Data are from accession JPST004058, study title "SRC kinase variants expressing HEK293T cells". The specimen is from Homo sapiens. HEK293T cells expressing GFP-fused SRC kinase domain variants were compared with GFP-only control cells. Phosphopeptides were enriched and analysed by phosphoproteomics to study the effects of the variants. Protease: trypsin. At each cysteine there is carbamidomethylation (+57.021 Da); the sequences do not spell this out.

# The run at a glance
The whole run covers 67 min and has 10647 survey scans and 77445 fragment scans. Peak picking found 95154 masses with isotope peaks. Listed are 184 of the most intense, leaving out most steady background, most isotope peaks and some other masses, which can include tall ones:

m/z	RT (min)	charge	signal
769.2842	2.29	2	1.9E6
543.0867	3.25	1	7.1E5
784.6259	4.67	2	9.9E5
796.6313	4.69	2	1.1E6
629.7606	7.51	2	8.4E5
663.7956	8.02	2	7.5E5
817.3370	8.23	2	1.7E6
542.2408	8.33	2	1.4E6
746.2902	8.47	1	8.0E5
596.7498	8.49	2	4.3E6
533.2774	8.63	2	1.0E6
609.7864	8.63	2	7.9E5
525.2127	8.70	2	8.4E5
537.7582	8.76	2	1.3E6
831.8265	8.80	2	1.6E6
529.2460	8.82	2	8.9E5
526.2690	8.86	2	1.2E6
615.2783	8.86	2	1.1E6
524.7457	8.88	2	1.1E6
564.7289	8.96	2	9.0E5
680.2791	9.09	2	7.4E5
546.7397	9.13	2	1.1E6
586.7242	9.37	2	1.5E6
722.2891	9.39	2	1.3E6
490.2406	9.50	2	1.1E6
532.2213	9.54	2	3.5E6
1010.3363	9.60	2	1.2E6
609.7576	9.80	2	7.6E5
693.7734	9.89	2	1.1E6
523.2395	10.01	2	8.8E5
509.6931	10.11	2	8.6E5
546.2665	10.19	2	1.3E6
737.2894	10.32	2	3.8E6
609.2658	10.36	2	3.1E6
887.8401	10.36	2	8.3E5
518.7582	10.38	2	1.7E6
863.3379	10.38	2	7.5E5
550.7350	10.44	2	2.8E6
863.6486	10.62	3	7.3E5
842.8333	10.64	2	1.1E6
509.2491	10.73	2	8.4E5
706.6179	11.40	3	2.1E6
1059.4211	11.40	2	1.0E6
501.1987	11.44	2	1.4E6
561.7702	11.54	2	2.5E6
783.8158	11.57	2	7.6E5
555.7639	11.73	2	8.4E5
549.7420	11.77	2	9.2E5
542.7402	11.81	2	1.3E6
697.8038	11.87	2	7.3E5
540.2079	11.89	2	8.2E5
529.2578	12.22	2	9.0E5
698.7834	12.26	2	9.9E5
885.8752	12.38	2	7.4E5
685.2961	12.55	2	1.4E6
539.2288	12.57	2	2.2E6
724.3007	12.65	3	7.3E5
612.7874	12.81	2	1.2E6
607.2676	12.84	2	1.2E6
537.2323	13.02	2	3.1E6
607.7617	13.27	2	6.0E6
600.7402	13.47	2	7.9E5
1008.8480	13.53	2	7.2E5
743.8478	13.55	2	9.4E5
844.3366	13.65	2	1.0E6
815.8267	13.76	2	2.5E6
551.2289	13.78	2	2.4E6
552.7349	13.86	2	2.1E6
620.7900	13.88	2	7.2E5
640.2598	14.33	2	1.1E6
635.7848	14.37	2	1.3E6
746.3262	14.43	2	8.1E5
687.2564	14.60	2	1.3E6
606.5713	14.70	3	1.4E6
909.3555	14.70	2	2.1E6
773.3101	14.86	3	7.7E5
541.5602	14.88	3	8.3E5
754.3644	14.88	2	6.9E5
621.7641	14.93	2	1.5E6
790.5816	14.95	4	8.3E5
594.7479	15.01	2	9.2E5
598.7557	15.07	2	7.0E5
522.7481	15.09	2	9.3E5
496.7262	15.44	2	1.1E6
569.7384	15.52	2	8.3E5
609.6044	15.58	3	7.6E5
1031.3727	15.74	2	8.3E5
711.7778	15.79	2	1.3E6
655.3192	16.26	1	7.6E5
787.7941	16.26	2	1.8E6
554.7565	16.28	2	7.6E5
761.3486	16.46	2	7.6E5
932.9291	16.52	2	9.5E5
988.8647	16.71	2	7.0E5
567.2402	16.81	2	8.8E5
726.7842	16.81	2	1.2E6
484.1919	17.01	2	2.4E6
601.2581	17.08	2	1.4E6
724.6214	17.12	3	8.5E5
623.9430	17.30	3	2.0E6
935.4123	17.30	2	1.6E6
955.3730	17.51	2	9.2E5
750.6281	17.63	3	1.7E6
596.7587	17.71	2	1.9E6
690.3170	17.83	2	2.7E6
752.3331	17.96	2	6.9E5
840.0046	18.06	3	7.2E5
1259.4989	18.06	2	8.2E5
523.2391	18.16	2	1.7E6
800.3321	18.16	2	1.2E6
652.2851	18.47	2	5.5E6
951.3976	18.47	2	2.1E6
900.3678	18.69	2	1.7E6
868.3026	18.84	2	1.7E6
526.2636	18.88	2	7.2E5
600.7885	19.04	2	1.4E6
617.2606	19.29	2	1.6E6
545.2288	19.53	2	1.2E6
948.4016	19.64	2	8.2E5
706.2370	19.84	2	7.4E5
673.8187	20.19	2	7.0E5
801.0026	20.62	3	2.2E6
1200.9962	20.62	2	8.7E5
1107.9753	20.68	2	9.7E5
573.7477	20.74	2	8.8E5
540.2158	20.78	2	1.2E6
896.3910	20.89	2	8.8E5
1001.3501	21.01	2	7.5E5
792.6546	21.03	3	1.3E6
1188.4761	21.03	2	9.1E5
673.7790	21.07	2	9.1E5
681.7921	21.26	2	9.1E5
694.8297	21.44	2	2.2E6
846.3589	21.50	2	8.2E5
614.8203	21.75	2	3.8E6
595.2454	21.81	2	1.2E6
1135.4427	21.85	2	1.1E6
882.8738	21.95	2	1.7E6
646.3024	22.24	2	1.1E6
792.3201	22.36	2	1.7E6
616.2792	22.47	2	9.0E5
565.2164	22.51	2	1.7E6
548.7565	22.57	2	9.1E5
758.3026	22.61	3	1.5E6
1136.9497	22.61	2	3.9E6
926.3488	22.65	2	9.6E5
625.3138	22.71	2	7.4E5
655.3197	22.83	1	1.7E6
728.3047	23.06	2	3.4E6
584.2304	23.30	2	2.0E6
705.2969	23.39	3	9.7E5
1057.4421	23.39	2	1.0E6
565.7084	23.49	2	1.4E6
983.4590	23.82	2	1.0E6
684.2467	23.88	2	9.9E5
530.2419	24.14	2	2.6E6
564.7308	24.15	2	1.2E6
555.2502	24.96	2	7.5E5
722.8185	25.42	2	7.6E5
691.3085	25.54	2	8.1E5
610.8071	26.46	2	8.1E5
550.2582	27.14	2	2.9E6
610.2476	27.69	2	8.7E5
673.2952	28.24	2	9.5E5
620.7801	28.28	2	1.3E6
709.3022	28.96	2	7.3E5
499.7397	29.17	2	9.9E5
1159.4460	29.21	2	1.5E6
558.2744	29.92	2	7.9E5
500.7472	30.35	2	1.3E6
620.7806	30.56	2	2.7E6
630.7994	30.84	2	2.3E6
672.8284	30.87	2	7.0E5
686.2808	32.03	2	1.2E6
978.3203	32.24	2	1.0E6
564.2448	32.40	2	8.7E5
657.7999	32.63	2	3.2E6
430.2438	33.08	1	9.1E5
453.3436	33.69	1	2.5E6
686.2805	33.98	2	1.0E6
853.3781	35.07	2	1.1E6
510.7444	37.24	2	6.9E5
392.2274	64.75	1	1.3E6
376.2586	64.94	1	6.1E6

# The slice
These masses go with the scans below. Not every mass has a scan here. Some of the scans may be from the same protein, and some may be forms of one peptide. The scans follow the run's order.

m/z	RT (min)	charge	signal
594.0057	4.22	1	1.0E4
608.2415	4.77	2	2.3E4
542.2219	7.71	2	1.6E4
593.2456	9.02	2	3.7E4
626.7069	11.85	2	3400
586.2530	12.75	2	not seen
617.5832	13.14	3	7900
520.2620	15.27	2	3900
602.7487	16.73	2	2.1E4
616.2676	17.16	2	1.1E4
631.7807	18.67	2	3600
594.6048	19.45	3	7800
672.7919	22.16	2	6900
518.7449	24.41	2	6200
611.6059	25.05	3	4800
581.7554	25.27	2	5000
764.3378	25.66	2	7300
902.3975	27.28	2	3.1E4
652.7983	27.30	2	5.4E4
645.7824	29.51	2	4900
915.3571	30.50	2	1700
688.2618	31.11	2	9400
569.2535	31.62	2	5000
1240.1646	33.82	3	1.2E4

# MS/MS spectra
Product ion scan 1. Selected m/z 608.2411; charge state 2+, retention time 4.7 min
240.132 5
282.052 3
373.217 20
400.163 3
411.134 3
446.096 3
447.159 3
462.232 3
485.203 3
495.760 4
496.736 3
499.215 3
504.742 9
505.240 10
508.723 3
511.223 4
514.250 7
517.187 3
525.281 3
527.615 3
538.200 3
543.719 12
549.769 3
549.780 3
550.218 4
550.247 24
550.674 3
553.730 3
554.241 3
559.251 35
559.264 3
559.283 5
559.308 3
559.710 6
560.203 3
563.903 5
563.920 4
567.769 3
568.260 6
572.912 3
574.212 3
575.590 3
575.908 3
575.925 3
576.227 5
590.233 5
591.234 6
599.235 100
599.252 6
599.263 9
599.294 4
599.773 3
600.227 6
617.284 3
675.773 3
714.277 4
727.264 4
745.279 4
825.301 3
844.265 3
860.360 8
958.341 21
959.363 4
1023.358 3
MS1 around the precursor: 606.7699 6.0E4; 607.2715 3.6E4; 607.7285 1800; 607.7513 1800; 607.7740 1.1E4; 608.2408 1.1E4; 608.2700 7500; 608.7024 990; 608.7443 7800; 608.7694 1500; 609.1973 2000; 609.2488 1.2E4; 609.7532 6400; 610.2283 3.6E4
Proposed peptides:
1. EKDECT(+79.97)PTR (secure, 99%)
Source protein: U2 snRNP-associated SURP motif-containing protein (U2SURP, O15042)
Explained peaks:
240.132 5 b2-H2O
282.052 3 ?
373.217 20 y3
400.163 3 ?
411.134 3 ?
446.096 3 ?
447.159 3 ?
462.232 3 ?
485.203 3 ?
495.760 4 ?
496.736 3 ?
499.215 3 ?
504.742 9 ?
505.240 10 ?
508.723 3 ?
511.223 4 ?
514.250 7 ?
517.187 3 ?
525.281 3 ?
527.615 3 ?
538.200 3 ?
543.719 12 y8++
549.769 3 ?
549.780 3 ?
550.218 4 ?
550.247 24 ?
550.674 3 ?
553.730 3 ?
554.241 3 y4
559.251 35 precursor-H3PO4++
559.264 3 ?
559.283 5 ?
559.308 3 ?
559.710 6 ?
560.203 3 ?
563.903 5 ?
563.920 4 ?
567.769 3 ?
568.260 6 ?
572.912 3 ?
574.212 3 ?
575.590 3 ?
575.908 3 ?
575.925 3 ?
576.227 5 ?
590.233 5 ?
591.234 6 ?
599.235 100 precursor-H2O++
599.252 6 ?
599.263 9 ?
599.294 4 ?
599.773 3 ?
600.227 6 ?
617.284 3 ?
675.773 3 ?
714.277 4 y5
727.264 4 ?
745.279 4 b6-H3PO4
825.301 3 y6-H2O
844.265 3 ?
860.360 8 y7-H3PO4
958.341 21 y7
959.363 4 ?
1023.358 3 b8-H2O

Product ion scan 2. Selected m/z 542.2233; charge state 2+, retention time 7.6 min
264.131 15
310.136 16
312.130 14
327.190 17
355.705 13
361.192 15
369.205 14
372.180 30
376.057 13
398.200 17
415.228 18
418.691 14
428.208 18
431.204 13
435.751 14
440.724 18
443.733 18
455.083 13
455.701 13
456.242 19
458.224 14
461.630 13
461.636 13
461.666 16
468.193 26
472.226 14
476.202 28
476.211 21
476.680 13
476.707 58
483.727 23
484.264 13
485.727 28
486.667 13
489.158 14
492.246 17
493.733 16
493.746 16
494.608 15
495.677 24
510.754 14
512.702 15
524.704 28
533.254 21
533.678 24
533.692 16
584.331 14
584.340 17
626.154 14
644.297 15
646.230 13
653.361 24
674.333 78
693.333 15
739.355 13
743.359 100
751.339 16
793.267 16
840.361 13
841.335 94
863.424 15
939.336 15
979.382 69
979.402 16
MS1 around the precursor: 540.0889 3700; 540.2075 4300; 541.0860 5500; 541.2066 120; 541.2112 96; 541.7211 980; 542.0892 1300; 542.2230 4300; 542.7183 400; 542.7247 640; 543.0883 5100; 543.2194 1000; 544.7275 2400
Proposed peptides: no confident match

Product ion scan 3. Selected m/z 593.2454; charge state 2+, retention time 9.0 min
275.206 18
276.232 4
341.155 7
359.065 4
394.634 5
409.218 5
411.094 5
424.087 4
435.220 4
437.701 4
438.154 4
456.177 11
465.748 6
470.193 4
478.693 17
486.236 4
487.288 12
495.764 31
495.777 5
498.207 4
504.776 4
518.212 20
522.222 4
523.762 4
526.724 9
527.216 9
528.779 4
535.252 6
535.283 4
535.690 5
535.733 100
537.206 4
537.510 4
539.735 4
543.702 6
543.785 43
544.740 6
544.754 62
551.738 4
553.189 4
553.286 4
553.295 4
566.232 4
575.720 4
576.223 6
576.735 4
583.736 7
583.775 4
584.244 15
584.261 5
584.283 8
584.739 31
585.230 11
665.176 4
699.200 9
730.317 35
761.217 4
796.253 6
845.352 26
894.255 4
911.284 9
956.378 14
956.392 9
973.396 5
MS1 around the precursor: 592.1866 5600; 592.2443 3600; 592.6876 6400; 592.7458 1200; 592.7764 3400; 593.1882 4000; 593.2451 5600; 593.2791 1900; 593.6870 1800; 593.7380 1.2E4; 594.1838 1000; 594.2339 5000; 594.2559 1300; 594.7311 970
Proposed peptides:
1. DPQDY(+79.97)PDKK (secure, 99%)
Source protein: DNA polymerase alpha catalytic subunit (POLA1, P09884)
Explained peaks:
275.206 18 y2
276.232 4 ?
341.155 7 ?
359.065 4 internal-DY(+79.97)
394.634 5 ?
409.218 5 ?
411.094 5 ?
424.087 4 ?
435.220 4 ?
437.701 4 ?
438.154 4 b4-H2O
456.177 11 b4
465.748 6 ?
470.193 4 ?
478.693 17 y7-NH3++
486.236 4 ?
487.288 12 y4
495.764 31 ?
495.777 5 ?
498.207 4 ?
504.776 4 ?
518.212 20 ?
522.222 4 ?
523.762 4 ?
526.724 9 y8-H2O++
527.216 9 y8-NH3++
528.779 4 ?
535.252 6 ?
535.283 4 ?
535.690 5 ?
535.733 100 y8++
537.206 4 ?
537.510 4 ?
539.735 4 ?
543.702 6 ?
543.785 43 ?
544.740 6 ?
544.754 62 ?
551.738 4 ?
553.189 4 ?
553.286 4 ?
553.295 4 ?
566.232 4 ?
575.720 4 ?
576.223 6 ?
576.735 4 ?
583.736 7 ?
583.775 4 ?
584.244 15 precursor-H2O++
584.261 5 ?
584.283 8 ?
584.739 31 precursor-NH3++
585.230 11 ?
665.176 4 ?
699.200 9 b5
730.317 35 y5
761.217 4 ?
796.253 6 b6
845.352 26 y6
894.255 4 b7-NH3
911.284 9 b7
956.378 14 y7-NH3
956.392 9 ?
973.396 5 y7

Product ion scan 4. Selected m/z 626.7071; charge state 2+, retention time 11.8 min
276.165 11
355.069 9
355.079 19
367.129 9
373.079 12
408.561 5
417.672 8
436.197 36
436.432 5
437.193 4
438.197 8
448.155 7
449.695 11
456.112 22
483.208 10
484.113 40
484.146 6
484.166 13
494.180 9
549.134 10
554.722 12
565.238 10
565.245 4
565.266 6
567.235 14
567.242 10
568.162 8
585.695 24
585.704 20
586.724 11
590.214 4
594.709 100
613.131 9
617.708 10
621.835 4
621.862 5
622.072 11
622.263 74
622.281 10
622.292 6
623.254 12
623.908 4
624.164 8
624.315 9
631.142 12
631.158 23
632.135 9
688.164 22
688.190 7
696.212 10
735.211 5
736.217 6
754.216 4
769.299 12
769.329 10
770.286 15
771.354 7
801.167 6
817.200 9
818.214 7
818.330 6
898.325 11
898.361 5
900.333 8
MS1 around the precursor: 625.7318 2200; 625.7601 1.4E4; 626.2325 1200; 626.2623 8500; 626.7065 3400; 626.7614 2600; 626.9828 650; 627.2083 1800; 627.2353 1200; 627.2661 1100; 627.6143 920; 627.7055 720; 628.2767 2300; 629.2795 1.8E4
Proposed peptides:
1. (-17.03)-QY(+79.97)EM(+15.99)GECTR (secure, 99%)
Source protein: Splicing factor U2AF 35 kDa subunit (U2AF1, Q01081) (or a close relative)
Explained peaks:
276.165 11 y2
355.069 9 b2
355.079 19 ?
367.129 9 ?
373.079 12 ?
408.561 5 ?
417.672 8 ?
436.197 36 y3
436.432 5 ?
437.193 4 ?
438.197 8 ?
448.155 7 ?
449.695 11 ?
456.112 22 a3
483.208 10 ?
484.113 40 b3
484.146 6 ?
484.166 13 ?
494.180 9 ?
549.134 10 ?
554.722 12 ?
565.238 10 y4
565.245 4 ?
565.266 6 ?
567.235 14 ?
567.242 10 ?
568.162 8 ?
585.695 24 ?
585.704 20 ?
586.724 11 ?
590.214 4 ?
594.709 100 ?
613.131 9 b4-H2O
617.708 10 precursor-H2O++
621.835 4 ?
621.862 5 ?
622.072 11 ?
622.263 74 y5
622.281 10 ?
622.292 6 ?
623.254 12 ?
623.908 4 ?
624.164 8 b5-CH4SO
624.315 9 ?
631.142 12 b4
631.158 23 ?
632.135 9 ?
688.164 22 b5
688.190 7 ?
696.212 10 ?
735.211 5 ?
736.217 6 ?
754.216 4 ?
769.299 12 y6
769.329 10 ?
770.286 15 ?
771.354 7 ?
801.167 6 ?
817.200 9 b6
818.214 7 ?
818.330 6 ?
898.325 11 y7
898.361 5 ?
900.333 8 ?

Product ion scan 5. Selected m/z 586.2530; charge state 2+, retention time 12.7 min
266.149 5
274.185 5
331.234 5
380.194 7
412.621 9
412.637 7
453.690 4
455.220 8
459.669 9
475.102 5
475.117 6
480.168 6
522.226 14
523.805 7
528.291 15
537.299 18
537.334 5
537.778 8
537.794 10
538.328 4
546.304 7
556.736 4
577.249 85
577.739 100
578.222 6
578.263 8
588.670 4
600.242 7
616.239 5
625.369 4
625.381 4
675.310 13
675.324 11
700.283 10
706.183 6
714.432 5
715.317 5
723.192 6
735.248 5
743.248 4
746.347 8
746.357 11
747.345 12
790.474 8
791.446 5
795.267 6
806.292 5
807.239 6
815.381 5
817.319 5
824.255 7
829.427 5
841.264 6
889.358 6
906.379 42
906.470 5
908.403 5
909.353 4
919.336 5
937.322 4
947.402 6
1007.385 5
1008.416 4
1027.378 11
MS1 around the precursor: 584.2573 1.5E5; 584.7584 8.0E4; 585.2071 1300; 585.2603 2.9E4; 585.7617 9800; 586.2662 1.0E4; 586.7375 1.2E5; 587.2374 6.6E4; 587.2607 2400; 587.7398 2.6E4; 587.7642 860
Proposed peptides:
1. QHCAY(+79.97)TIAK (secure, 99%)
Source protein: Hydroxysteroid dehydrogenase-like protein 2 (HSDL2, Q6YN16)
Explained peaks:
266.149 5 ?
274.185 5 ?
331.234 5 y3
380.194 7 ?
412.621 9 b6-NH3++
412.637 7 ?
453.690 4 y7++
455.220 8 ?
459.669 9 ?
475.102 5 internal-CAY(+79.97)
475.117 6 ?
480.168 6 b4-NH3
522.226 14 y8++
523.805 7 ?
528.291 15 ?
537.299 18 ?
537.334 5 ?
537.778 8 ?
537.794 10 ?
538.328 4 ?
546.304 7 ?
556.736 4 ?
577.249 85 precursor-H2O++
577.739 100 precursor-NH3++
578.222 6 ?
578.263 8 ?
588.670 4 ?
600.242 7 ?
616.239 5 ?
625.369 4 ?
625.381 4 ?
675.310 13 y5
675.324 11 ?
700.283 10 ?
706.183 6 ?
714.432 5 ?
715.317 5 ?
723.192 6 b5-NH3
735.248 5 ?
743.248 4 ?
746.347 8 y6
746.357 11 ?
747.345 12 ?
790.474 8 ?
791.446 5 ?
795.267 6 ?
806.292 5 ?
807.239 6 ?
815.381 5 ?
817.319 5 ?
824.255 7 ?
829.427 5 ?
841.264 6 b6
889.358 6 y7-NH3
906.379 42 y7
906.470 5 ?
908.403 5 ?
909.353 4 ?
919.336 5 ?
937.322 4 b7-NH3
947.402 6 ?
1007.385 5 b8-H2O
1008.416 4 ?
1027.378 11 ?

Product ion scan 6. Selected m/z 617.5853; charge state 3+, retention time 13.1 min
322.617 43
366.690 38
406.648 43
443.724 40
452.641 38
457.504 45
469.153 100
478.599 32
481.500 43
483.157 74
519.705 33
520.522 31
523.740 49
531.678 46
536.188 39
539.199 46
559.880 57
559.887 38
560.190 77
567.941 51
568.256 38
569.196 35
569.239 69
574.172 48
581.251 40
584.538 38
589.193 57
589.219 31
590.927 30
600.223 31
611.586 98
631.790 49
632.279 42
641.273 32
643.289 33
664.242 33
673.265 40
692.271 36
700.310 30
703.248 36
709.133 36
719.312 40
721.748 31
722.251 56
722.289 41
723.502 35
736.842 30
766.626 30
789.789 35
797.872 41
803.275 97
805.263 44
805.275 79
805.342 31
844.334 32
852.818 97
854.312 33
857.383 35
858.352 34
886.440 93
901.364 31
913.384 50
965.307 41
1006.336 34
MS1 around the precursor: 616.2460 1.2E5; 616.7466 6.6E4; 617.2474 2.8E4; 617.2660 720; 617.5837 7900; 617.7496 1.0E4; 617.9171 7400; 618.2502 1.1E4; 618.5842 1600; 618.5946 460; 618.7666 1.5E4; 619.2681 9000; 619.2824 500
Proposed peptides:
1. HY(+79.97)AHTDCPGHADYVK (secure, 98%)
Source protein: Elongation factor Tu, mitochondrial (TUFM, P49411)
Explained peaks:
322.617 43 ?
366.690 38 y6++
406.648 43 ?
443.724 40 y8++
452.641 38 ?
457.504 45 ?
469.153 100 ?
478.599 32 ?
481.500 43 ?
483.157 74 b7++
519.705 33 ?
520.522 31 ?
523.740 49 y9++
531.678 46 b8++
536.188 39 ?
539.199 46 ?
559.880 57 ?
559.887 38 ?
560.190 77 b9++
567.941 51 ?
568.256 38 ?
569.196 35 ?
569.239 69 ?
574.172 48 ?
581.251 40 y10++
584.538 38 ?
589.193 57 b4
589.219 31 ?
590.927 30 ?
600.223 31 ?
611.586 98 precursor-H2O+++
631.790 49 y11++
632.279 42 ?
641.273 32 internal-PGHADY
643.289 33 ?
664.242 33 b11++
673.265 40 ?
692.271 36 ?
700.310 30 y12++
703.248 36 ?
709.133 36 ?
719.312 40 ?
721.748 31 b12++
722.251 56 ?
722.289 41 ?
723.502 35 ?
736.842 30 ?
766.626 30 ?
789.789 35 ?
797.872 41 ?
803.275 97 b13++
805.263 44 b6
805.275 79 ?
805.342 31 ?
844.334 32 ?
852.818 97 b14++
854.312 33 ?
857.383 35 ?
858.352 34 ?
886.440 93 y8
901.364 31 ?
913.384 50 ?
965.307 41 b7
1006.336 34 ?

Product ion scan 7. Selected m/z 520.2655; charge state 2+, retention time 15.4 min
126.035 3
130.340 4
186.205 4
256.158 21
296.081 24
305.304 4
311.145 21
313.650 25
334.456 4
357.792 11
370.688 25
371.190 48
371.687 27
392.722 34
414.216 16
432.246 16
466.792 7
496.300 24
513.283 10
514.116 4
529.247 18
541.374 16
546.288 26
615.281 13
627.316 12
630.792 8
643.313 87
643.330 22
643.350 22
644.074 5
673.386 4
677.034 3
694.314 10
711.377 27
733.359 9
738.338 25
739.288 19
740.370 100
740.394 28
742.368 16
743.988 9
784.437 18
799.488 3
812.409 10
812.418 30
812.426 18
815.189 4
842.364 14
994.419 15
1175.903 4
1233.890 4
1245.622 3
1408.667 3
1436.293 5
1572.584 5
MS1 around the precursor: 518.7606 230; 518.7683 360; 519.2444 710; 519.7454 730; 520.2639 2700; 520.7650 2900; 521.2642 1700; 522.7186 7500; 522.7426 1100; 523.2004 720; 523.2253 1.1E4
Proposed peptides: no reliable match

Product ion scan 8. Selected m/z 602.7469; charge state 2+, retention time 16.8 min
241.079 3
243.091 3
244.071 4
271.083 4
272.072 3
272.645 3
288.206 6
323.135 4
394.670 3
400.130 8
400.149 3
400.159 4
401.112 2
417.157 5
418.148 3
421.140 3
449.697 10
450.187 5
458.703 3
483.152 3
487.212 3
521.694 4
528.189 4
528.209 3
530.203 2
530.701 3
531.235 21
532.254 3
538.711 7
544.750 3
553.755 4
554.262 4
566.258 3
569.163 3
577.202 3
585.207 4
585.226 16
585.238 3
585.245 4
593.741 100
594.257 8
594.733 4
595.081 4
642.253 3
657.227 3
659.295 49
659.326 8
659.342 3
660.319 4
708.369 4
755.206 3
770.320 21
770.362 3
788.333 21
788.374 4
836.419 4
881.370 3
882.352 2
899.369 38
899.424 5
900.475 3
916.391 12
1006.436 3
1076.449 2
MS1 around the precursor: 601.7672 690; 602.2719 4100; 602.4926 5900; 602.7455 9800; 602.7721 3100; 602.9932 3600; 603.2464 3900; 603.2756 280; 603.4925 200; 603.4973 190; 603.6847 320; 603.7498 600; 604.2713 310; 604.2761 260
Proposed peptides:
1. QCQEGAY(+79.97)LR (secure, 99%)
Source protein: Exocyst complex component 5 (EXOC5, O00471)
Explained peaks:
241.079 3 ?
243.091 3 ?
244.071 4 ?
271.083 4 b2-H2O
272.072 3 b2-NH3
272.645 3 ?
288.206 6 y2
323.135 4 ?
394.670 3 y6++
400.130 8 b3-NH3
400.149 3 ?
400.159 4 ?
401.112 2 ?
417.157 5 b3
418.148 3 ?
421.140 3 ?
449.697 10 y7-H2O++
450.187 5 y7-NH3++
458.703 3 y7++
483.152 3 ?
487.212 3 ?
521.694 4 ?
528.189 4 b4-H2O
528.209 3 ?
530.203 2 y8-NH3++
530.701 3 ?
531.235 21 y3
532.254 3 ?
538.711 7 y8++
544.750 3 ?
553.755 4 precursor-H3PO4++
554.262 4 precursor-H3PO4++ iso1
566.258 3 ?
569.163 3 ?
577.202 3 ?
585.207 4 b5-H2O
585.226 16 ?
585.238 3 ?
585.245 4 y4-NH3
593.741 100 precursor-H2O++
594.257 8 ?
594.733 4 ?
595.081 4 ?
642.253 3 y5-NH3
657.227 3 b6-NH3
659.295 49 y5
659.326 8 ?
659.342 3 ?
660.319 4 ?
708.369 4 ?
755.206 3 ?
770.320 21 y6-H2O
770.362 3 ?
788.333 21 y6
788.374 4 ?
836.419 4 ?
881.370 3 ?
882.352 2 ?
899.369 38 y7-NH3
899.424 5 ?
900.475 3 ?
916.391 12 y7
1006.436 3 ?
1076.449 2 ?

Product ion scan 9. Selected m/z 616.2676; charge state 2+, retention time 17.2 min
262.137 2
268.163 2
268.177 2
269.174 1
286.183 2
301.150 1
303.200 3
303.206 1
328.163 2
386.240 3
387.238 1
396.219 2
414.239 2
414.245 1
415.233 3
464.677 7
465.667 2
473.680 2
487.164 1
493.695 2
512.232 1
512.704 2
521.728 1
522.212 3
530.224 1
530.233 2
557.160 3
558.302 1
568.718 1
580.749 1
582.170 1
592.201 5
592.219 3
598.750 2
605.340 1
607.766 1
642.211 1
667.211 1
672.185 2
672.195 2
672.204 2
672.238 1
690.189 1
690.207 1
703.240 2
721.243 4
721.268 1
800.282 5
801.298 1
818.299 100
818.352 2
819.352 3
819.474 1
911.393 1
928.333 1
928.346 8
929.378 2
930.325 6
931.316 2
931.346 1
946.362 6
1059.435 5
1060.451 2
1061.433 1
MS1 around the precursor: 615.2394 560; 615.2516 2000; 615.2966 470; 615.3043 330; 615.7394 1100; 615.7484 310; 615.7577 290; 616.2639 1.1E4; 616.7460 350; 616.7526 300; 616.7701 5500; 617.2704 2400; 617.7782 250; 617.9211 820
Proposed peptides:
1. ATLQPEY(+79.97)SDK (secure, 98%)
Source protein: DNA polymerase alpha catalytic subunit (POLA1, P09884)
Explained peaks:
262.137 2 y2
268.163 2 b3-H2O
268.177 2 ?
269.174 1 ?
286.183 2 ?
301.150 1 ?
303.200 3 ?
303.206 1 ?
328.163 2 ?
386.240 3 a4
387.238 1 ?
396.219 2 b4-H2O
414.239 2 b4
414.245 1 ?
415.233 3 ?
464.677 7 y7-H2O++
465.667 2 ?
473.680 2 y7++
487.164 1 ?
493.695 2 ?
512.232 1 ?
512.704 2 ?
521.728 1 ?
522.212 3 ?
530.224 1 y8++
530.233 2 ?
557.160 3 ?
558.302 1 ?
568.718 1 ?
580.749 1 y9++
582.170 1 ?
592.201 5 y4
592.219 3 ?
598.750 2 ?
605.340 1 ?
607.766 1 ?
642.211 1 ?
667.211 1 ?
672.185 2 ?
672.195 2 internal-PEY(+79.97)SD
672.204 2 ?
672.238 1 ?
690.189 1 ?
690.207 1 ?
703.240 2 y5-H2O
721.243 4 y5
721.268 1 ?
800.282 5 y6-H2O
801.298 1 ?
818.299 100 y6
818.352 2 ?
819.352 3 ?
819.474 1 ?
911.393 1 ?
928.333 1 ?
928.346 8 y7-H2O
929.378 2 ?
930.325 6 ?
931.316 2 ?
931.346 1 ?
946.362 6 y7
1059.435 5 y8
1060.451 2 ?
1061.433 1 ?

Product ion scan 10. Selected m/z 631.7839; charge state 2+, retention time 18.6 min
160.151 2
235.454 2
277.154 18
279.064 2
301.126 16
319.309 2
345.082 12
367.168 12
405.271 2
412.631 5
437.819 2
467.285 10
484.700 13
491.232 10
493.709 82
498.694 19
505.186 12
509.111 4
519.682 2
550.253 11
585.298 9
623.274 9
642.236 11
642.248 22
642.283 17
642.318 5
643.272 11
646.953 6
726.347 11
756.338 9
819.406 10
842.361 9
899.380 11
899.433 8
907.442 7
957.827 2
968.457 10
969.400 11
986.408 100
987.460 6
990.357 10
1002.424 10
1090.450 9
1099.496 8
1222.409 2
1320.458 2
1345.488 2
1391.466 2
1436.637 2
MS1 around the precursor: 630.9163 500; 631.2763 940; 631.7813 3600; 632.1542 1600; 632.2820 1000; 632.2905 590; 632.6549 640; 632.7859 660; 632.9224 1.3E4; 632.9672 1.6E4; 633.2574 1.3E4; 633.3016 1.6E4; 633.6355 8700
Proposed peptides:
1. YISGSIHY(+79.97)SR (secure, 99%)
Source protein: Beta-galactosidase (GLB1, P16278)
Explained peaks:
160.151 2 ?
235.454 2 ?
277.154 18 b2
279.064 2 ?
301.126 16 ?
319.309 2 ?
345.082 12 ?
367.168 12 ?
405.271 2 ?
412.631 5 ?
437.819 2 ?
467.285 10 ?
484.700 13 y8-H2O++
491.232 10 ?
493.709 82 y8++
498.694 19 ?
505.186 12 y3
509.111 4 ?
519.682 2 ?
550.253 11 y9++
585.298 9 ?
623.274 9 precursor-NH3++
642.236 11 y4
642.248 22 ?
642.283 17 ?
642.318 5 ?
643.272 11 ?
646.953 6 ?
726.347 11 ?
756.338 9 ?
819.406 10 ?
842.361 9 y6
899.380 11 y7
899.433 8 ?
907.442 7 ?
957.827 2 ?
968.457 10 ?
969.400 11 y8-NH3
986.408 100 y8
987.460 6 ?
990.357 10 ?
1002.424 10 ?
1090.450 9 ?
1099.496 8 y9
1222.409 2 ?
1320.458 2 ?
1345.488 2 ?
1391.466 2 ?
1436.637 2 ?

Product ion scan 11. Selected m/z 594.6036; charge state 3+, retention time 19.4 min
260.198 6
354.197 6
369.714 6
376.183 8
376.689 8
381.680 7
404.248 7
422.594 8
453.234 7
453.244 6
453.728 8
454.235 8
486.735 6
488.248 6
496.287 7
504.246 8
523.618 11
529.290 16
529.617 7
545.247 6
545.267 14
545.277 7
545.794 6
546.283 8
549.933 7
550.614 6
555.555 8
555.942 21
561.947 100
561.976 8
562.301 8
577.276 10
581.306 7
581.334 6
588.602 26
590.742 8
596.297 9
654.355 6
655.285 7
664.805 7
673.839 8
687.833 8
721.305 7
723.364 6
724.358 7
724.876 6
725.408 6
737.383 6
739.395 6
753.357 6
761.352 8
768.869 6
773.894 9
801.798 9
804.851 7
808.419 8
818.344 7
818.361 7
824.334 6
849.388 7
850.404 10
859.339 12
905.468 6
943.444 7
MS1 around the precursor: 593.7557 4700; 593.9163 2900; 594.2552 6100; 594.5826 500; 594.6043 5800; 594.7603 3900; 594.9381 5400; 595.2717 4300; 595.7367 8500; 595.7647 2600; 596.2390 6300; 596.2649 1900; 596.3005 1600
Proposed peptides:
1. HTTSVS(+79.97)PSPAGRS(+79.97)PLK (favoured, 75%)
2. HTTS(+79.97)VSPSPAGRS(+79.97)PLK (outside chance, 15%)
Source protein: Dedicator of cytokinesis protein 4 (DOCK4, Q8N1I0)
Explained peaks, assuming the first:
260.198 6 y2
354.197 6 ?
369.714 6 ?
376.183 8 ?
376.689 8 ?
381.680 7 ?
404.248 7 y8-H3PO4++
422.594 8 ?
453.234 7 y8++
453.244 6 ?
453.728 8 ?
454.235 8 ?
486.735 6 ?
488.248 6 y9-NH3++
496.287 7 y10-H3PO4++
504.246 8 ?
523.618 11 ?
529.290 16 ?
529.617 7 ?
545.247 6 ?
545.267 14 ?
545.277 7 y10++
545.794 6 ?
546.283 8 ?
549.933 7 ?
550.614 6 ?
555.555 8 ?
555.942 21 ?
561.947 100 precursor-H3PO4+++
561.976 8 ?
562.301 8 ?
577.276 10 ?
581.306 7 ?
581.334 6 ?
588.602 26 precursor-H2O+++
590.742 8 ?
596.297 9 ?
654.355 6 ?
655.285 7 ?
664.805 7 ?
673.839 8 ?
687.833 8 ?
721.305 7 ?
723.364 6 y14-H3PO4++
724.358 7 ?
724.876 6 ?
725.408 6 ?
737.383 6 y6
739.395 6 ?
753.357 6 ?
761.352 8 ?
768.869 6 ?
773.894 9 y15-H3PO4++
801.798 9 ?
804.851 7 ?
808.419 8 y7
818.344 7 b15++
818.361 7 ?
824.334 6 ?
849.388 7 ?
850.404 10 ?
859.339 12 b8-H2O
905.468 6 y8
943.444 7 ?

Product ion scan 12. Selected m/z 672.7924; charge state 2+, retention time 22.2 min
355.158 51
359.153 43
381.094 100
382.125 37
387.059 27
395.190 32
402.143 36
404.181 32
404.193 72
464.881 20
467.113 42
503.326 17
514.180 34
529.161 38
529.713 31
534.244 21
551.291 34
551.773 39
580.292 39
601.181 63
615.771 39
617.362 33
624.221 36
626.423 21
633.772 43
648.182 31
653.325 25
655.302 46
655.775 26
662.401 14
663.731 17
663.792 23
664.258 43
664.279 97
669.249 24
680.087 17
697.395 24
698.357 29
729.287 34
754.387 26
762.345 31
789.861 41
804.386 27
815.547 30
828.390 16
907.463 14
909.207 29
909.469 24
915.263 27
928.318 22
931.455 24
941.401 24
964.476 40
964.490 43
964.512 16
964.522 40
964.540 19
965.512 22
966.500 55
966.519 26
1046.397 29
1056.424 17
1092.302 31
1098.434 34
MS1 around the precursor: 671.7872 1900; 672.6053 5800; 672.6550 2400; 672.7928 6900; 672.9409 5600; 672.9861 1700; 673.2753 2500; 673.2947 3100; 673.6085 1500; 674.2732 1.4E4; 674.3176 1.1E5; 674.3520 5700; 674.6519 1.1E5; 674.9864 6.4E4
Proposed peptides:
1. Y(+79.97)HGYQLVDGGR (secure, 99%)
Source protein: Transcriptional adapter 2-beta (TADA2B, Q86TJ2)
Explained peaks:
355.158 51 ?
359.153 43 ?
381.094 100 b2
382.125 37 ?
387.059 27 ?
395.190 32 ?
402.143 36 ?
404.181 32 ?
404.193 72 y4
464.881 20 ?
467.113 42 ?
503.326 17 ?
514.180 34 ?
529.161 38 ?
529.713 31 ?
534.244 21 ?
551.291 34 ?
551.773 39 ?
580.292 39 ?
601.181 63 b4
615.771 39 ?
617.362 33 ?
624.221 36 ?
626.423 21 ?
633.772 43 ?
648.182 31 ?
653.325 25 ?
655.302 46 ?
655.775 26 ?
662.401 14 ?
663.731 17 ?
663.792 23 precursor-H2O++
664.258 43 ?
664.279 97 precursor-NH3++
669.249 24 ?
680.087 17 ?
697.395 24 ?
698.357 29 ?
729.287 34 ?
754.387 26 ?
762.345 31 ?
789.861 41 ?
804.386 27 ?
815.547 30 ?
828.390 16 ?
907.463 14 y8
909.207 29 ?
909.469 24 ?
915.263 27 ?
928.318 22 ?
931.455 24 ?
941.401 24 b7
964.476 40 ?
964.490 43 y9
964.512 16 ?
964.522 40 ?
964.540 19 ?
965.512 22 ?
966.500 55 ?
966.519 26 ?
1046.397 29 ?
1056.424 17 b8
1092.302 31 ?
1098.434 34 ?

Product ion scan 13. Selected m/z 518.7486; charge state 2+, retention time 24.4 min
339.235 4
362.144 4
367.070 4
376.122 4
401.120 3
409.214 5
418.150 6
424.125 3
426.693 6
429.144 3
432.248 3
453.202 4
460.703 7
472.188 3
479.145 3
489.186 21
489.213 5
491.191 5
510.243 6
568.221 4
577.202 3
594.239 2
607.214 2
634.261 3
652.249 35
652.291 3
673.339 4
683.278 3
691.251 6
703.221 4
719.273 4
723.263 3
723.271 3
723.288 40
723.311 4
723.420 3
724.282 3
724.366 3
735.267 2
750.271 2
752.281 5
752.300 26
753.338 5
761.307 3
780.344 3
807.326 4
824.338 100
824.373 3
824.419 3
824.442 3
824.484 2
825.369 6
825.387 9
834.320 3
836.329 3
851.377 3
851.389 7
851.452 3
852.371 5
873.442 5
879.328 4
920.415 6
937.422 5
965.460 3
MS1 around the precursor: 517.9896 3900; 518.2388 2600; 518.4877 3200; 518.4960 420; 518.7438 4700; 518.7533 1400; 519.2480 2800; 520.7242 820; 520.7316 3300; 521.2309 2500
Proposed peptides:
1. VLTAYAY(+79.97)R (secure, 99%)
Source protein: TBC1 domain family member 8B (TBC1D8B, Q0IIM8)
Explained peaks:
339.235 4 ?
362.144 4 y5++
367.070 4 ?
376.122 4 ?
401.120 3 y2-NH3
409.214 5 ?
418.150 6 y2
424.125 3 ?
426.693 6 ?
429.144 3 ?
432.248 3 ?
453.202 4 ?
460.703 7 y7-NH3++
472.188 3 ?
479.145 3 ?
489.186 21 y3
489.213 5 ?
491.191 5 ?
510.243 6 precursor-NH3++
568.221 4 ?
577.202 3 ?
594.239 2 ?
607.214 2 ?
634.261 3 ?
652.249 35 y4
652.291 3 ?
673.339 4 ?
683.278 3 ?
691.251 6 ?
703.221 4 ?
719.273 4 ?
723.263 3 ?
723.271 3 ?
723.288 40 y5
723.311 4 ?
723.420 3 ?
724.282 3 ?
724.366 3 ?
735.267 2 ?
750.271 2 ?
752.281 5 ?
752.300 26 ?
753.338 5 ?
761.307 3 ?
780.344 3 ?
807.326 4 ?
824.338 100 y6
824.373 3 ?
824.419 3 ?
824.442 3 ?
824.484 2 ?
825.369 6 ?
825.387 9 ?
834.320 3 ?
836.329 3 ?
851.377 3 ?
851.389 7 ?
851.452 3 ?
852.371 5 ?
873.442 5 ?
879.328 4 ?
920.415 6 ?
937.422 5 y7
965.460 3 ?

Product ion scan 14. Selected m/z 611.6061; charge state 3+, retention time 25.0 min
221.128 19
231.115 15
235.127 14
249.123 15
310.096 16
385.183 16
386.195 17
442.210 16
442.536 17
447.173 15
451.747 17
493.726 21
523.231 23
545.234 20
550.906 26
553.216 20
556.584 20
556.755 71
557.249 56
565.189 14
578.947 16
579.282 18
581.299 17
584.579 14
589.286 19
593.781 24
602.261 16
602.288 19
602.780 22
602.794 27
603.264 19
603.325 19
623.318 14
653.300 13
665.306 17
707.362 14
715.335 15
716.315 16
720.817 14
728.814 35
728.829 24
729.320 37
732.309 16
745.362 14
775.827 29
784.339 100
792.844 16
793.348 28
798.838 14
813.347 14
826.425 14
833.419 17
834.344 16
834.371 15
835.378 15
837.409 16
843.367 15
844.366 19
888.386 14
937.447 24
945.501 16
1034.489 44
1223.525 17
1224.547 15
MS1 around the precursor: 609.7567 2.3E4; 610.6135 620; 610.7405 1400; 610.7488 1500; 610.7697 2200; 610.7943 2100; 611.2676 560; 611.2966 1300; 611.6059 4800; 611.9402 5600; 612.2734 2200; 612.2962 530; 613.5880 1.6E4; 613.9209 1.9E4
Proposed peptides:
1. FTQDTQPHY(+79.97)IYSPR (uncertain, 50%)
2. FTQDTQPHYIY(+79.97)SPR (outside chance, 35%)
Source protein: Cytoplasmic dynein 1 heavy chain 1 (DYNC1H1, Q14204)
Explained peaks, assuming the first:
221.128 19 a2
231.115 15 b2-H2O
235.127 14 ?
249.123 15 b2
310.096 16 ?
385.183 16 ?
386.195 17 ?
442.210 16 ?
442.536 17 ?
447.173 15 ?
451.747 17 ?
493.726 21 ?
523.231 23 ?
545.234 20 ?
550.906 26 ?
553.216 20 ?
556.584 20 ?
556.755 71 ?
557.249 56 ?
565.189 14 ?
578.947 16 precursor-H3PO4+++
579.282 18 precursor-H3PO4+++ iso1
581.299 17 ?
584.579 14 ?
589.286 19 ?
593.781 24 ?
602.261 16 ?
602.288 19 ?
602.780 22 ?
602.794 27 ?
603.264 19 ?
603.325 19 ?
623.318 14 ?
653.300 13 ?
665.306 17 ?
707.362 14 ?
715.335 15 ?
716.315 16 ?
720.817 14 ?
728.814 35 y11++
728.829 24 ?
729.320 37 y11++ iso1
732.309 16 ?
745.362 14 ?
775.827 29 ?
784.339 100 ?
792.844 16 y12++
793.348 28 y12++ iso1
798.838 14 ?
813.347 14 ?
826.425 14 ?
833.419 17 ?
834.344 16 ?
834.371 15 ?
835.378 15 ?
837.409 16 ?
843.367 15 y13++
844.366 19 ?
888.386 14 ?
937.447 24 ?
945.501 16 ?
1034.489 44 ?
1223.525 17 y9-NH3
1224.547 15 ?

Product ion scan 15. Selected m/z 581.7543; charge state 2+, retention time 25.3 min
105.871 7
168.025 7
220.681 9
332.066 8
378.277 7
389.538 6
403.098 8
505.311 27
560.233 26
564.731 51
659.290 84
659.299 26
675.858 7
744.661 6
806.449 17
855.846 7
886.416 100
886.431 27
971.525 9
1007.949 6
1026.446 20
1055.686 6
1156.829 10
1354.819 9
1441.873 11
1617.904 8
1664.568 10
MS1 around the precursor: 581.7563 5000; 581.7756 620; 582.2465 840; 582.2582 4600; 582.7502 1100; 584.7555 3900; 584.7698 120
Proposed peptides:
1. M(+15.99)ENLVAY(+79.97)AR (probable, 90%)
Source protein: Histone acetyltransferase p300 (EP300, Q09472)
Explained peaks:
105.871 7 ?
168.025 7 ?
220.681 9 ?
332.066 8 ?
378.277 7 ?
389.538 6 ?
403.098 8 ?
505.311 27 ?
560.233 26 y4
564.731 51 ?
659.290 84 y5
659.299 26 ?
675.858 7 ?
744.661 6 ?
806.449 17 ?
855.846 7 ?
886.416 100 y7
886.431 27 ?
971.525 9 ?
1007.949 6 ?
1026.446 20 ?
1055.686 6 ?
1156.829 10 ?
1354.819 9 ?
1441.873 11 ?
1617.904 8 ?
1664.568 10 ?

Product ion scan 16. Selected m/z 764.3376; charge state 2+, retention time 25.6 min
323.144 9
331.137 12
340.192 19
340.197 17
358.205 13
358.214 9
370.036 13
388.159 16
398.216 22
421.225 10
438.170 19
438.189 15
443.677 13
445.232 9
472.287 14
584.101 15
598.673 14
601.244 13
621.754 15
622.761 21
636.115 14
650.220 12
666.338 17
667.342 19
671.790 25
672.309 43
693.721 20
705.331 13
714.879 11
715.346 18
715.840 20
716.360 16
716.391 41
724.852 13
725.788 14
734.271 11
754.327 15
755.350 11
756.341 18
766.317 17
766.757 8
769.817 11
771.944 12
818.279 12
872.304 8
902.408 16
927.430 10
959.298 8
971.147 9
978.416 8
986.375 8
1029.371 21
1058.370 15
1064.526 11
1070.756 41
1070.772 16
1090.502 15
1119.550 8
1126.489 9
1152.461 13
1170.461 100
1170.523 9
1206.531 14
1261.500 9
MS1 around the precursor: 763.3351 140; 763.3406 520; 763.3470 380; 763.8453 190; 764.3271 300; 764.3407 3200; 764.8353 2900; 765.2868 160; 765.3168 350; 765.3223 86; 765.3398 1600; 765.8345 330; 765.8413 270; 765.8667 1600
Proposed peptides:
1. GGAHDYY(+79.97)NVLPNK (probable, 90%)
Source protein: Xaa-Arg dipeptidase (PM20D2, Q8IYS1)
Explained peaks:
323.144 9 b4
331.137 12 ?
340.192 19 ?
340.197 17 y3-H2O
358.205 13 y3
358.214 9 ?
370.036 13 ?
388.159 16 ?
398.216 22 ?
421.225 10 ?
438.170 19 b5
438.189 15 ?
443.677 13 ?
445.232 9 ?
472.287 14 ?
584.101 15 ?
598.673 14 ?
601.244 13 b6
621.754 15 ?
622.761 21 ?
636.115 14 ?
650.220 12 ?
666.338 17 ?
667.342 19 ?
671.790 25 y10++
672.309 43 ?
693.721 20 ?
705.331 13 ?
714.879 11 ?
715.346 18 precursor-H3PO4++
715.840 20 ?
716.360 16 ?
716.391 41 ?
724.852 13 ?
725.788 14 ?
734.271 11 ?
754.327 15 ?
755.350 11 ?
756.341 18 ?
766.317 17 ?
766.757 8 ?
769.817 11 ?
771.944 12 ?
818.279 12 ?
872.304 8 ?
902.408 16 ?
927.430 10 y7
959.298 8 ?
971.147 9 ?
978.416 8 ?
986.375 8 ?
1029.371 21 ?
1058.370 15 ?
1064.526 11 ?
1070.756 41 ?
1070.772 16 ?
1090.502 15 y8
1119.550 8 ?
1126.489 9 ?
1152.461 13 b10-H2O
1170.461 100 b10
1170.523 9 ?
1206.531 14 ?
1261.500 9 ?

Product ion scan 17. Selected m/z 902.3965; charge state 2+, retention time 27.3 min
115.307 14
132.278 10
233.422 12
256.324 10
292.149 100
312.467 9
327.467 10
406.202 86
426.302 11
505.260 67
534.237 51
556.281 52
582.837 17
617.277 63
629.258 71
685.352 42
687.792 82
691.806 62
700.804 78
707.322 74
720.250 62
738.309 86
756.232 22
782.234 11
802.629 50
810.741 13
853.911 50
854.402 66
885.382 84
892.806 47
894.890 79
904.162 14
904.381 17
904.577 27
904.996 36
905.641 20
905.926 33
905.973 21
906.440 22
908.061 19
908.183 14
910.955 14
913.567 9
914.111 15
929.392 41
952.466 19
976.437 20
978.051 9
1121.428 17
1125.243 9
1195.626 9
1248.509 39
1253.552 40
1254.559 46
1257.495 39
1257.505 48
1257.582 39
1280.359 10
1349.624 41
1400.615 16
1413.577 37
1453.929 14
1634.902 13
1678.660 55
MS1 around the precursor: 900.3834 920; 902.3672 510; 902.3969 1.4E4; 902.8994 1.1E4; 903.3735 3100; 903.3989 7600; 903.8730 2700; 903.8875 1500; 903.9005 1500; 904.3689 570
Proposed peptides:
1. YQVGVHY(+79.97)ELTEEEK (uncertain, 60%)
Source protein: Cytoplasmic dynein 1 heavy chain 1 (DYNC1H1, Q14204), if the peptide is right
Explained peaks:
115.307 14 ?
132.278 10 ?
233.422 12 ?
256.324 10 ?
292.149 100 ?
312.467 9 ?
327.467 10 ?
406.202 86 ?
426.302 11 ?
505.260 67 ?
534.237 51 y4
556.281 52 ?
582.837 17 ?
617.277 63 y5-H2O
629.258 71 y9++
685.352 42 ?
687.792 82 ?
691.806 62 ?
700.804 78 ?
707.322 74 ?
720.250 62 ?
738.309 86 ?
756.232 22 ?
782.234 11 ?
802.629 50 ?
810.741 13 ?
853.911 50 ?
854.402 66 ?
885.382 84 ?
892.806 47 ?
894.890 79 ?
904.162 14 ?
904.381 17 ?
904.577 27 ?
904.996 36 ?
905.641 20 ?
905.926 33 ?
905.973 21 ?
906.440 22 ?
908.061 19 ?
908.183 14 ?
910.955 14 ?
913.567 9 ?
914.111 15 ?
929.392 41 ?
952.466 19 ?
976.437 20 ?
978.051 9 ?
1121.428 17 ?
1125.243 9 ?
1195.626 9 ?
1248.509 39 ?
1253.552 40 ?
1254.559 46 ?
1257.495 39 ?
1257.505 48 y9
1257.582 39 ?
1280.359 10 ?
1349.624 41 ?
1400.615 16 ?
1413.577 37 y11
1453.929 14 ?
1634.902 13 ?
1678.660 55 ?

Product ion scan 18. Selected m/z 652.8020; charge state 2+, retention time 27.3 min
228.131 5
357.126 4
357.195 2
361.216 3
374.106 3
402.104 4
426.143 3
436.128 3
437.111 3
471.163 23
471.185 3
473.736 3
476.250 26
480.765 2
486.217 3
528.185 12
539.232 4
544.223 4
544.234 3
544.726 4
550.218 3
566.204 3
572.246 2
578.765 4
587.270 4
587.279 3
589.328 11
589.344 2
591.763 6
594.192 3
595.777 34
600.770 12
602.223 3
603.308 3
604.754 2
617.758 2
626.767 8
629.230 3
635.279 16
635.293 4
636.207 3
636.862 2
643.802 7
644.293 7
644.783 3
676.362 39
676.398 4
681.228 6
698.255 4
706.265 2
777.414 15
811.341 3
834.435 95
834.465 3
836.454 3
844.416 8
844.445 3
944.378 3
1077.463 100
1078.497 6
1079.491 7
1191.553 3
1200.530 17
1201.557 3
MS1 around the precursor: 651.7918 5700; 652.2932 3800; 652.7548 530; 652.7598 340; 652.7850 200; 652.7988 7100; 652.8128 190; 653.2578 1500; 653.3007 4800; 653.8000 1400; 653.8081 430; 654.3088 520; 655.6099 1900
Proposed peptides:
1. NLY(+79.97)GTSIDSVR (secure, 99%)
Source protein: Protein PALS1 (PALS1, Q8N3R9)
Explained peaks:
228.131 5 b2
357.126 4 ?
357.195 2 ?
361.216 3 y3
374.106 3 ?
402.104 4 internal-Y(+79.97)GT
426.143 3 ?
436.128 3 ?
437.111 3 ?
471.163 23 b3
471.185 3 ?
473.736 3 ?
476.250 26 y4
480.765 2 ?
486.217 3 ?
528.185 12 b4
539.232 4 y9++
544.223 4 ?
544.234 3 ?
544.726 4 ?
550.218 3 ?
566.204 3 ?
572.246 2 ?
578.765 4 ?
587.270 4 y10-NH3++
587.279 3 ?
589.328 11 y5
589.344 2 ?
591.763 6 ?
594.192 3 ?
595.777 34 y10++
600.770 12 ?
602.223 3 ?
603.308 3 ?
604.754 2 ?
617.758 2 ?
626.767 8 ?
629.230 3 b5
635.279 16 ?
635.293 4 ?
636.207 3 ?
636.862 2 ?
643.802 7 precursor-H2O++
644.293 7 precursor-NH3++
644.783 3 ?
676.362 39 y6
676.398 4 ?
681.228 6 ?
698.255 4 b6-H2O
706.265 2 ?
777.414 15 y7
811.341 3 b7-H2O
834.435 95 y8
834.465 3 ?
836.454 3 ?
844.416 8 ?
844.445 3 ?
944.378 3 b8
1077.463 100 y9
1078.497 6 ?
1079.491 7 ?
1191.553 3 ?
1200.530 17 ?
1201.557 3 ?

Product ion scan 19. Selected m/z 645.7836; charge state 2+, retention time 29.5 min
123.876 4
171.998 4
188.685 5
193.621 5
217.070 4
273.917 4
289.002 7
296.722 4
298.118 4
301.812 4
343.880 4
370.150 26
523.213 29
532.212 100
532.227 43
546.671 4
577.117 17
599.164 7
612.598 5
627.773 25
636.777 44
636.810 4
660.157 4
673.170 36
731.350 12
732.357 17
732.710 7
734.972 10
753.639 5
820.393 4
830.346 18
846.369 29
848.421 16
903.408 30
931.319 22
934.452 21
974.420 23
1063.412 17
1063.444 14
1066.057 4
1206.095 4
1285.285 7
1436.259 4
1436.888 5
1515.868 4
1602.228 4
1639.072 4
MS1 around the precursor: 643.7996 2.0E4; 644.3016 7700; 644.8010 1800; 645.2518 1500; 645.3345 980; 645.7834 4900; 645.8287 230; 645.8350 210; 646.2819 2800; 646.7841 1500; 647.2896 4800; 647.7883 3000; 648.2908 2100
Proposed peptides:
1. QVCGDY(+79.97)LLSR (probable, 90%)
Source protein: Influenza virus NS1A-binding protein (IVNS1ABP, Q9Y6Y0)
Explained peaks:
123.876 4 ?
171.998 4 ?
188.685 5 ?
193.621 5 ?
217.070 4 ?
273.917 4 ?
289.002 7 ?
296.722 4 ?
298.118 4 ?
301.812 4 ?
343.880 4 ?
370.150 26 b3-H2O
523.213 29 y8-H2O++
532.212 100 y8++
532.227 43 ?
546.671 4 ?
577.117 17 ?
599.164 7 ?
612.598 5 ?
627.773 25 ?
636.777 44 precursor-H2O++
636.810 4 ?
660.157 4 ?
673.170 36 ?
731.350 12 y5
732.357 17 ?
732.710 7 ?
734.972 10 ?
753.639 5 ?
820.393 4 ?
830.346 18 ?
846.369 29 y6
848.421 16 ?
903.408 30 y7
931.319 22 ?
934.452 21 ?
974.420 23 ?
1063.412 17 y8
1063.444 14 ?
1066.057 4 ?
1206.095 4 ?
1285.285 7 ?
1436.259 4 ?
1436.888 5 ?
1515.868 4 ?
1602.228 4 ?
1639.072 4 ?

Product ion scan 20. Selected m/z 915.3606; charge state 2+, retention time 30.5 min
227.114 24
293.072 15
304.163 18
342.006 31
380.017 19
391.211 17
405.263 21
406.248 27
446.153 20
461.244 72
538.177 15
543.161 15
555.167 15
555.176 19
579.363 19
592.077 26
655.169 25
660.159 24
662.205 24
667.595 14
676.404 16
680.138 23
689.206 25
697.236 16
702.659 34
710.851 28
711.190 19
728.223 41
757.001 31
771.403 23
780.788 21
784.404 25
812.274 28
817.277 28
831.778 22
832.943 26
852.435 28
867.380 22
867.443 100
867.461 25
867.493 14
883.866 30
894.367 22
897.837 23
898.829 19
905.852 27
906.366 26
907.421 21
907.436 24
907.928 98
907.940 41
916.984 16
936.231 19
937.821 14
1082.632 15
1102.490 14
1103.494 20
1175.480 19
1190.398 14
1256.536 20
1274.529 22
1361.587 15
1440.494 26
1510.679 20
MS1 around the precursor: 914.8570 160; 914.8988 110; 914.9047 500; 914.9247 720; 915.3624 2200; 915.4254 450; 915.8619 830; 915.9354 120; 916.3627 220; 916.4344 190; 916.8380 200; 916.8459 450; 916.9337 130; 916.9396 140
Proposed peptides:
1. CCFSGDGEY(+79.97)IVAGSAR via the M+1 peak (uncertain, 50%)
Source protein: Retinoblastoma-binding protein 5 (RBBP5, Q15291), if the peptide is right
Explained peaks:
227.114 24 ?
293.072 15 a2
304.163 18 ?
342.006 31 ?
380.017 19 ?
391.211 17 ?
405.263 21 ?
406.248 27 ?
446.153 20 ?
461.244 72 y5
538.177 15 ?
543.161 15 ?
555.167 15 b4
555.176 19 ?
579.363 19 ?
592.077 26 ?
655.169 25 ?
660.159 24 ?
662.205 24 ?
667.595 14 ?
676.404 16 ?
680.138 23 ?
689.206 25 ?
697.236 16 ?
702.659 34 ?
710.851 28 ?
711.190 19 ?
728.223 41 ?
757.001 31 ?
771.403 23 ?
780.788 21 ?
784.404 25 ?
812.274 28 ?
817.277 28 ?
831.778 22 ?
832.943 26 ?
852.435 28 ?
867.380 22 ?
867.443 100 ?
867.461 25 ?
867.493 14 ?
883.866 30 ?
894.367 22 ?
897.837 23 ?
898.829 19 ?
905.852 27 precursor-H2O++
906.366 26 ?
907.421 21 ?
907.436 24 ?
907.928 98 ?
907.940 41 ?
916.984 16 ?
936.231 19 ?
937.821 14 ?
1082.632 15 ?
1102.490 14 y10
1103.494 20 y10 iso1
1175.480 19 ?
1190.398 14 ?
1256.536 20 y12-H2O
1274.529 22 y12
1361.587 15 y13
1440.494 26 ?
1510.679 20 ?

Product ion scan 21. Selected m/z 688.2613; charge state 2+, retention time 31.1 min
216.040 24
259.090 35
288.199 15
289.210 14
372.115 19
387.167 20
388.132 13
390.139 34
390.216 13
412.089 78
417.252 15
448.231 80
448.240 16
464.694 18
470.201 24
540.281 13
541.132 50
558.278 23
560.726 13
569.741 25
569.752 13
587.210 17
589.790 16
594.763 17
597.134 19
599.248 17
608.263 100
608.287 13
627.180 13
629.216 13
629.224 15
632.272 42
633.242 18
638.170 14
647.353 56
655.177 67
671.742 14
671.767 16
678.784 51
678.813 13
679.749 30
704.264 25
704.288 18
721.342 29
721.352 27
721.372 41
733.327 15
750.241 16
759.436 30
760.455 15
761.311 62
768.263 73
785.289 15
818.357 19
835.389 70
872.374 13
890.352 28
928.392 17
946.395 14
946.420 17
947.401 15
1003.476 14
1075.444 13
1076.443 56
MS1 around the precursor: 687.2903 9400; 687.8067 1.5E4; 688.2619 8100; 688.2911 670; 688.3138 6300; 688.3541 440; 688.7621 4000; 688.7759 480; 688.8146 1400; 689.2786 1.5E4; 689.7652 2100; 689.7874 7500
Proposed peptides:
1. (-17.03)-QGY(+79.97)ENLCCLR (secure, 99%)
Source protein: Protein BUD31 homolog (BUD31, P41223)
Explained peaks:
216.040 24 immonium Y(ph)
259.090 35 ?
288.199 15 y2
289.210 14 ?
372.115 19 ?
387.167 20 ?
388.132 13 ?
390.139 34 ?
390.216 13 ?
412.089 78 b3
417.252 15 ?
448.231 80 y3
448.240 16 ?
464.694 18 ?
470.201 24 ?
540.281 13 ?
541.132 50 b4
558.278 23 ?
560.726 13 ?
569.741 25 ?
569.752 13 ?
587.210 17 ?
589.790 16 ?
594.763 17 ?
597.134 19 ?
599.248 17 ?
608.263 100 y4
608.287 13 ?
627.180 13 a5
629.216 13 ?
629.224 15 ?
632.272 42 ?
633.242 18 ?
638.170 14 ?
647.353 56 ?
655.177 67 b5
671.742 14 ?
671.767 16 ?
678.784 51 ?
678.813 13 ?
679.749 30 precursor-NH3++
704.264 25 ?
704.288 18 ?
721.342 29 ?
721.352 27 y5
721.372 41 ?
733.327 15 ?
750.241 16 b6-H2O
759.436 30 ?
760.455 15 ?
761.311 62 ?
768.263 73 b6
785.289 15 ?
818.357 19 y6-NH3
835.389 70 y6
872.374 13 ?
890.352 28 ?
928.392 17 ?
946.395 14 ?
946.420 17 y7-H2O
947.401 15 y7-NH3
1003.476 14 ?
1075.444 13 ?
1076.443 56 ?

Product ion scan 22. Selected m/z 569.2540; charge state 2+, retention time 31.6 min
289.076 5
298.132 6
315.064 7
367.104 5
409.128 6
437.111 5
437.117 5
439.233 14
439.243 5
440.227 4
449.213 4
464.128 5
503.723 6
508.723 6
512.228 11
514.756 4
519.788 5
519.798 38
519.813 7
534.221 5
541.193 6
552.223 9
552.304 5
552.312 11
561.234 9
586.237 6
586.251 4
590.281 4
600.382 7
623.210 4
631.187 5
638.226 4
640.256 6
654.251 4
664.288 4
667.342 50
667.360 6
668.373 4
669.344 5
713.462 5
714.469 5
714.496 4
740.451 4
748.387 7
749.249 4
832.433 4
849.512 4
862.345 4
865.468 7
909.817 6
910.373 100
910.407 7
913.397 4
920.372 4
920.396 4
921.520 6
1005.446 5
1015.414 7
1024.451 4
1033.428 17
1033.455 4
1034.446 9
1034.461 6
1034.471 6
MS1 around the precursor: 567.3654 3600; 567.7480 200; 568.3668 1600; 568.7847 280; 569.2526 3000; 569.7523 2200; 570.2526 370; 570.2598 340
Proposed peptides:
1. NLY(+79.97)DLYTR (secure, 99%)
Source protein: Exocyst complex component 5 (EXOC5, O00471)
Explained peaks:
289.076 5 ?
298.132 6 ?
315.064 7 ?
367.104 5 ?
409.128 6 ?
437.111 5 ?
437.117 5 ?
439.233 14 y3
439.243 5 ?
440.227 4 ?
449.213 4 ?
464.128 5 ?
503.723 6 y7-NH3++
508.723 6 ?
512.228 11 y7++
514.756 4 ?
519.788 5 ?
519.798 38 ?
519.813 7 ?
534.221 5 ?
541.193 6 ?
552.223 9 ?
552.304 5 ?
552.312 11 y4
561.234 9 ?
586.237 6 ?
586.251 4 ?
590.281 4 ?
600.382 7 ?
623.210 4 ?
631.187 5 ?
638.226 4 ?
640.256 6 ?
654.251 4 ?
664.288 4 ?
667.342 50 y5
667.360 6 ?
668.373 4 ?
669.344 5 ?
713.462 5 ?
714.469 5 ?
714.496 4 ?
740.451 4 ?
748.387 7 ?
749.249 4 ?
832.433 4 ?
849.512 4 ?
862.345 4 b6
865.468 7 ?
909.817 6 ?
910.373 100 y6
910.407 7 ?
913.397 4 ?
920.372 4 ?
920.396 4 ?
921.520 6 ?
1005.446 5 y7-H2O
1015.414 7 ?
1024.451 4 ?
1033.428 17 ?
1033.455 4 ?
1034.446 9 ?
1034.461 6 ?
1034.471 6 ?

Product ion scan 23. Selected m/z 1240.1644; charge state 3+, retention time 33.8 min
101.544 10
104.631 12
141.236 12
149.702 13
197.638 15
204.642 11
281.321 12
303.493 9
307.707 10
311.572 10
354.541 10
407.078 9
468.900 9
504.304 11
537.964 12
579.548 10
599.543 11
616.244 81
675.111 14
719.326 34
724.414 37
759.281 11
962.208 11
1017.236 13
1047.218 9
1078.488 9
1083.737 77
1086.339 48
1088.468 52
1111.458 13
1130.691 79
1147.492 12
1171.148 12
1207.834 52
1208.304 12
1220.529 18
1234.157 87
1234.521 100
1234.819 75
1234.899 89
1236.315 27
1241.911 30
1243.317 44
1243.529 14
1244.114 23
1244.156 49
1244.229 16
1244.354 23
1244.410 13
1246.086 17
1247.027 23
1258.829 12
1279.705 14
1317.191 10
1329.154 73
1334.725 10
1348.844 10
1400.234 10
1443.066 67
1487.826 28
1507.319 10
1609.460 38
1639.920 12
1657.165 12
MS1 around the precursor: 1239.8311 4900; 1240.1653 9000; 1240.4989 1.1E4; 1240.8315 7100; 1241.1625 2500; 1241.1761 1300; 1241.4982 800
Proposed peptides: none found

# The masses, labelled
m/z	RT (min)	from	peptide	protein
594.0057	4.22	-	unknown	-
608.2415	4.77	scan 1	EKDECT(+79.97)PTR	U2SURP
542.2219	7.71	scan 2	unknown	-
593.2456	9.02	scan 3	DPQDY(+79.97)PDKK	POLA1
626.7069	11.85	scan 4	(-17.03)-QY(+79.97)EM(+15.99)GECTR	U2AF1 (or a close relative)
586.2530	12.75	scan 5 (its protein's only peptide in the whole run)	QHCAY(+79.97)TIAK	HSDL2 (rests on one peptide)
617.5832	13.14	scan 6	HY(+79.97)AHTDCPGHADYVK	TUFM
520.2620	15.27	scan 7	unknown	-
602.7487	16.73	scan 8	QCQEGAY(+79.97)LR	EXOC5
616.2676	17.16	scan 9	ATLQPEY(+79.97)SDK	POLA1
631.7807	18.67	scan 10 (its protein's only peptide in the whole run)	YISGSIHY(+79.97)SR	GLB1 (rests on one peptide)
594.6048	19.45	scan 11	HTTSVS(+79.97)PSPAGRS(+79.97)PLK (site uncertain)	DOCK4
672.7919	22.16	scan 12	Y(+79.97)HGYQLVDGGR	TADA2B
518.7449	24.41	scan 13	VLTAYAY(+79.97)R	TBC1D8B
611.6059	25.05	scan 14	FTQDTQPHY(+79.97)IYSPR (site uncertain)	DYNC1H1
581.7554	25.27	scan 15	M(+15.99)ENLVAY(+79.97)AR	EP300
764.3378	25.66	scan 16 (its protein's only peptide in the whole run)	GGAHDYY(+79.97)NVLPNK	PM20D2 (rests on one peptide)
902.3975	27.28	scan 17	YQVGVHY(+79.97)ELTEEEK (uncertain)	DYNC1H1, if the peptide is right
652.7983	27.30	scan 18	NLY(+79.97)GTSIDSVR	PALS1
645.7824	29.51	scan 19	QVCGDY(+79.97)LLSR	IVNS1ABP
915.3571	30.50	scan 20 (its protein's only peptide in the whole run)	CCFSGDGEY(+79.97)IVAGSAR via the M+1 peak (uncertain)	RBBP5, if the peptide is right (rests on one peptide)
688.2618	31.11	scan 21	(-17.03)-QGY(+79.97)ENLCCLR	BUD31
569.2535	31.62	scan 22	NLY(+79.97)DLYTR	EXOC5
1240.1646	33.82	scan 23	unknown	-

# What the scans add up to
- Scans 3 and 9: 2 peptides of DNA polymerase alpha catalytic subunit (POLA1, P09884). These scans cover residues 1142-1150 and 1377-1386 of its 1462 residues.
- Scans 8 and 22: 2 peptides of Exocyst complex component 5 (EXOC5, O00471). These scans cover residues 235-243 and 306-313 of its 708 residues.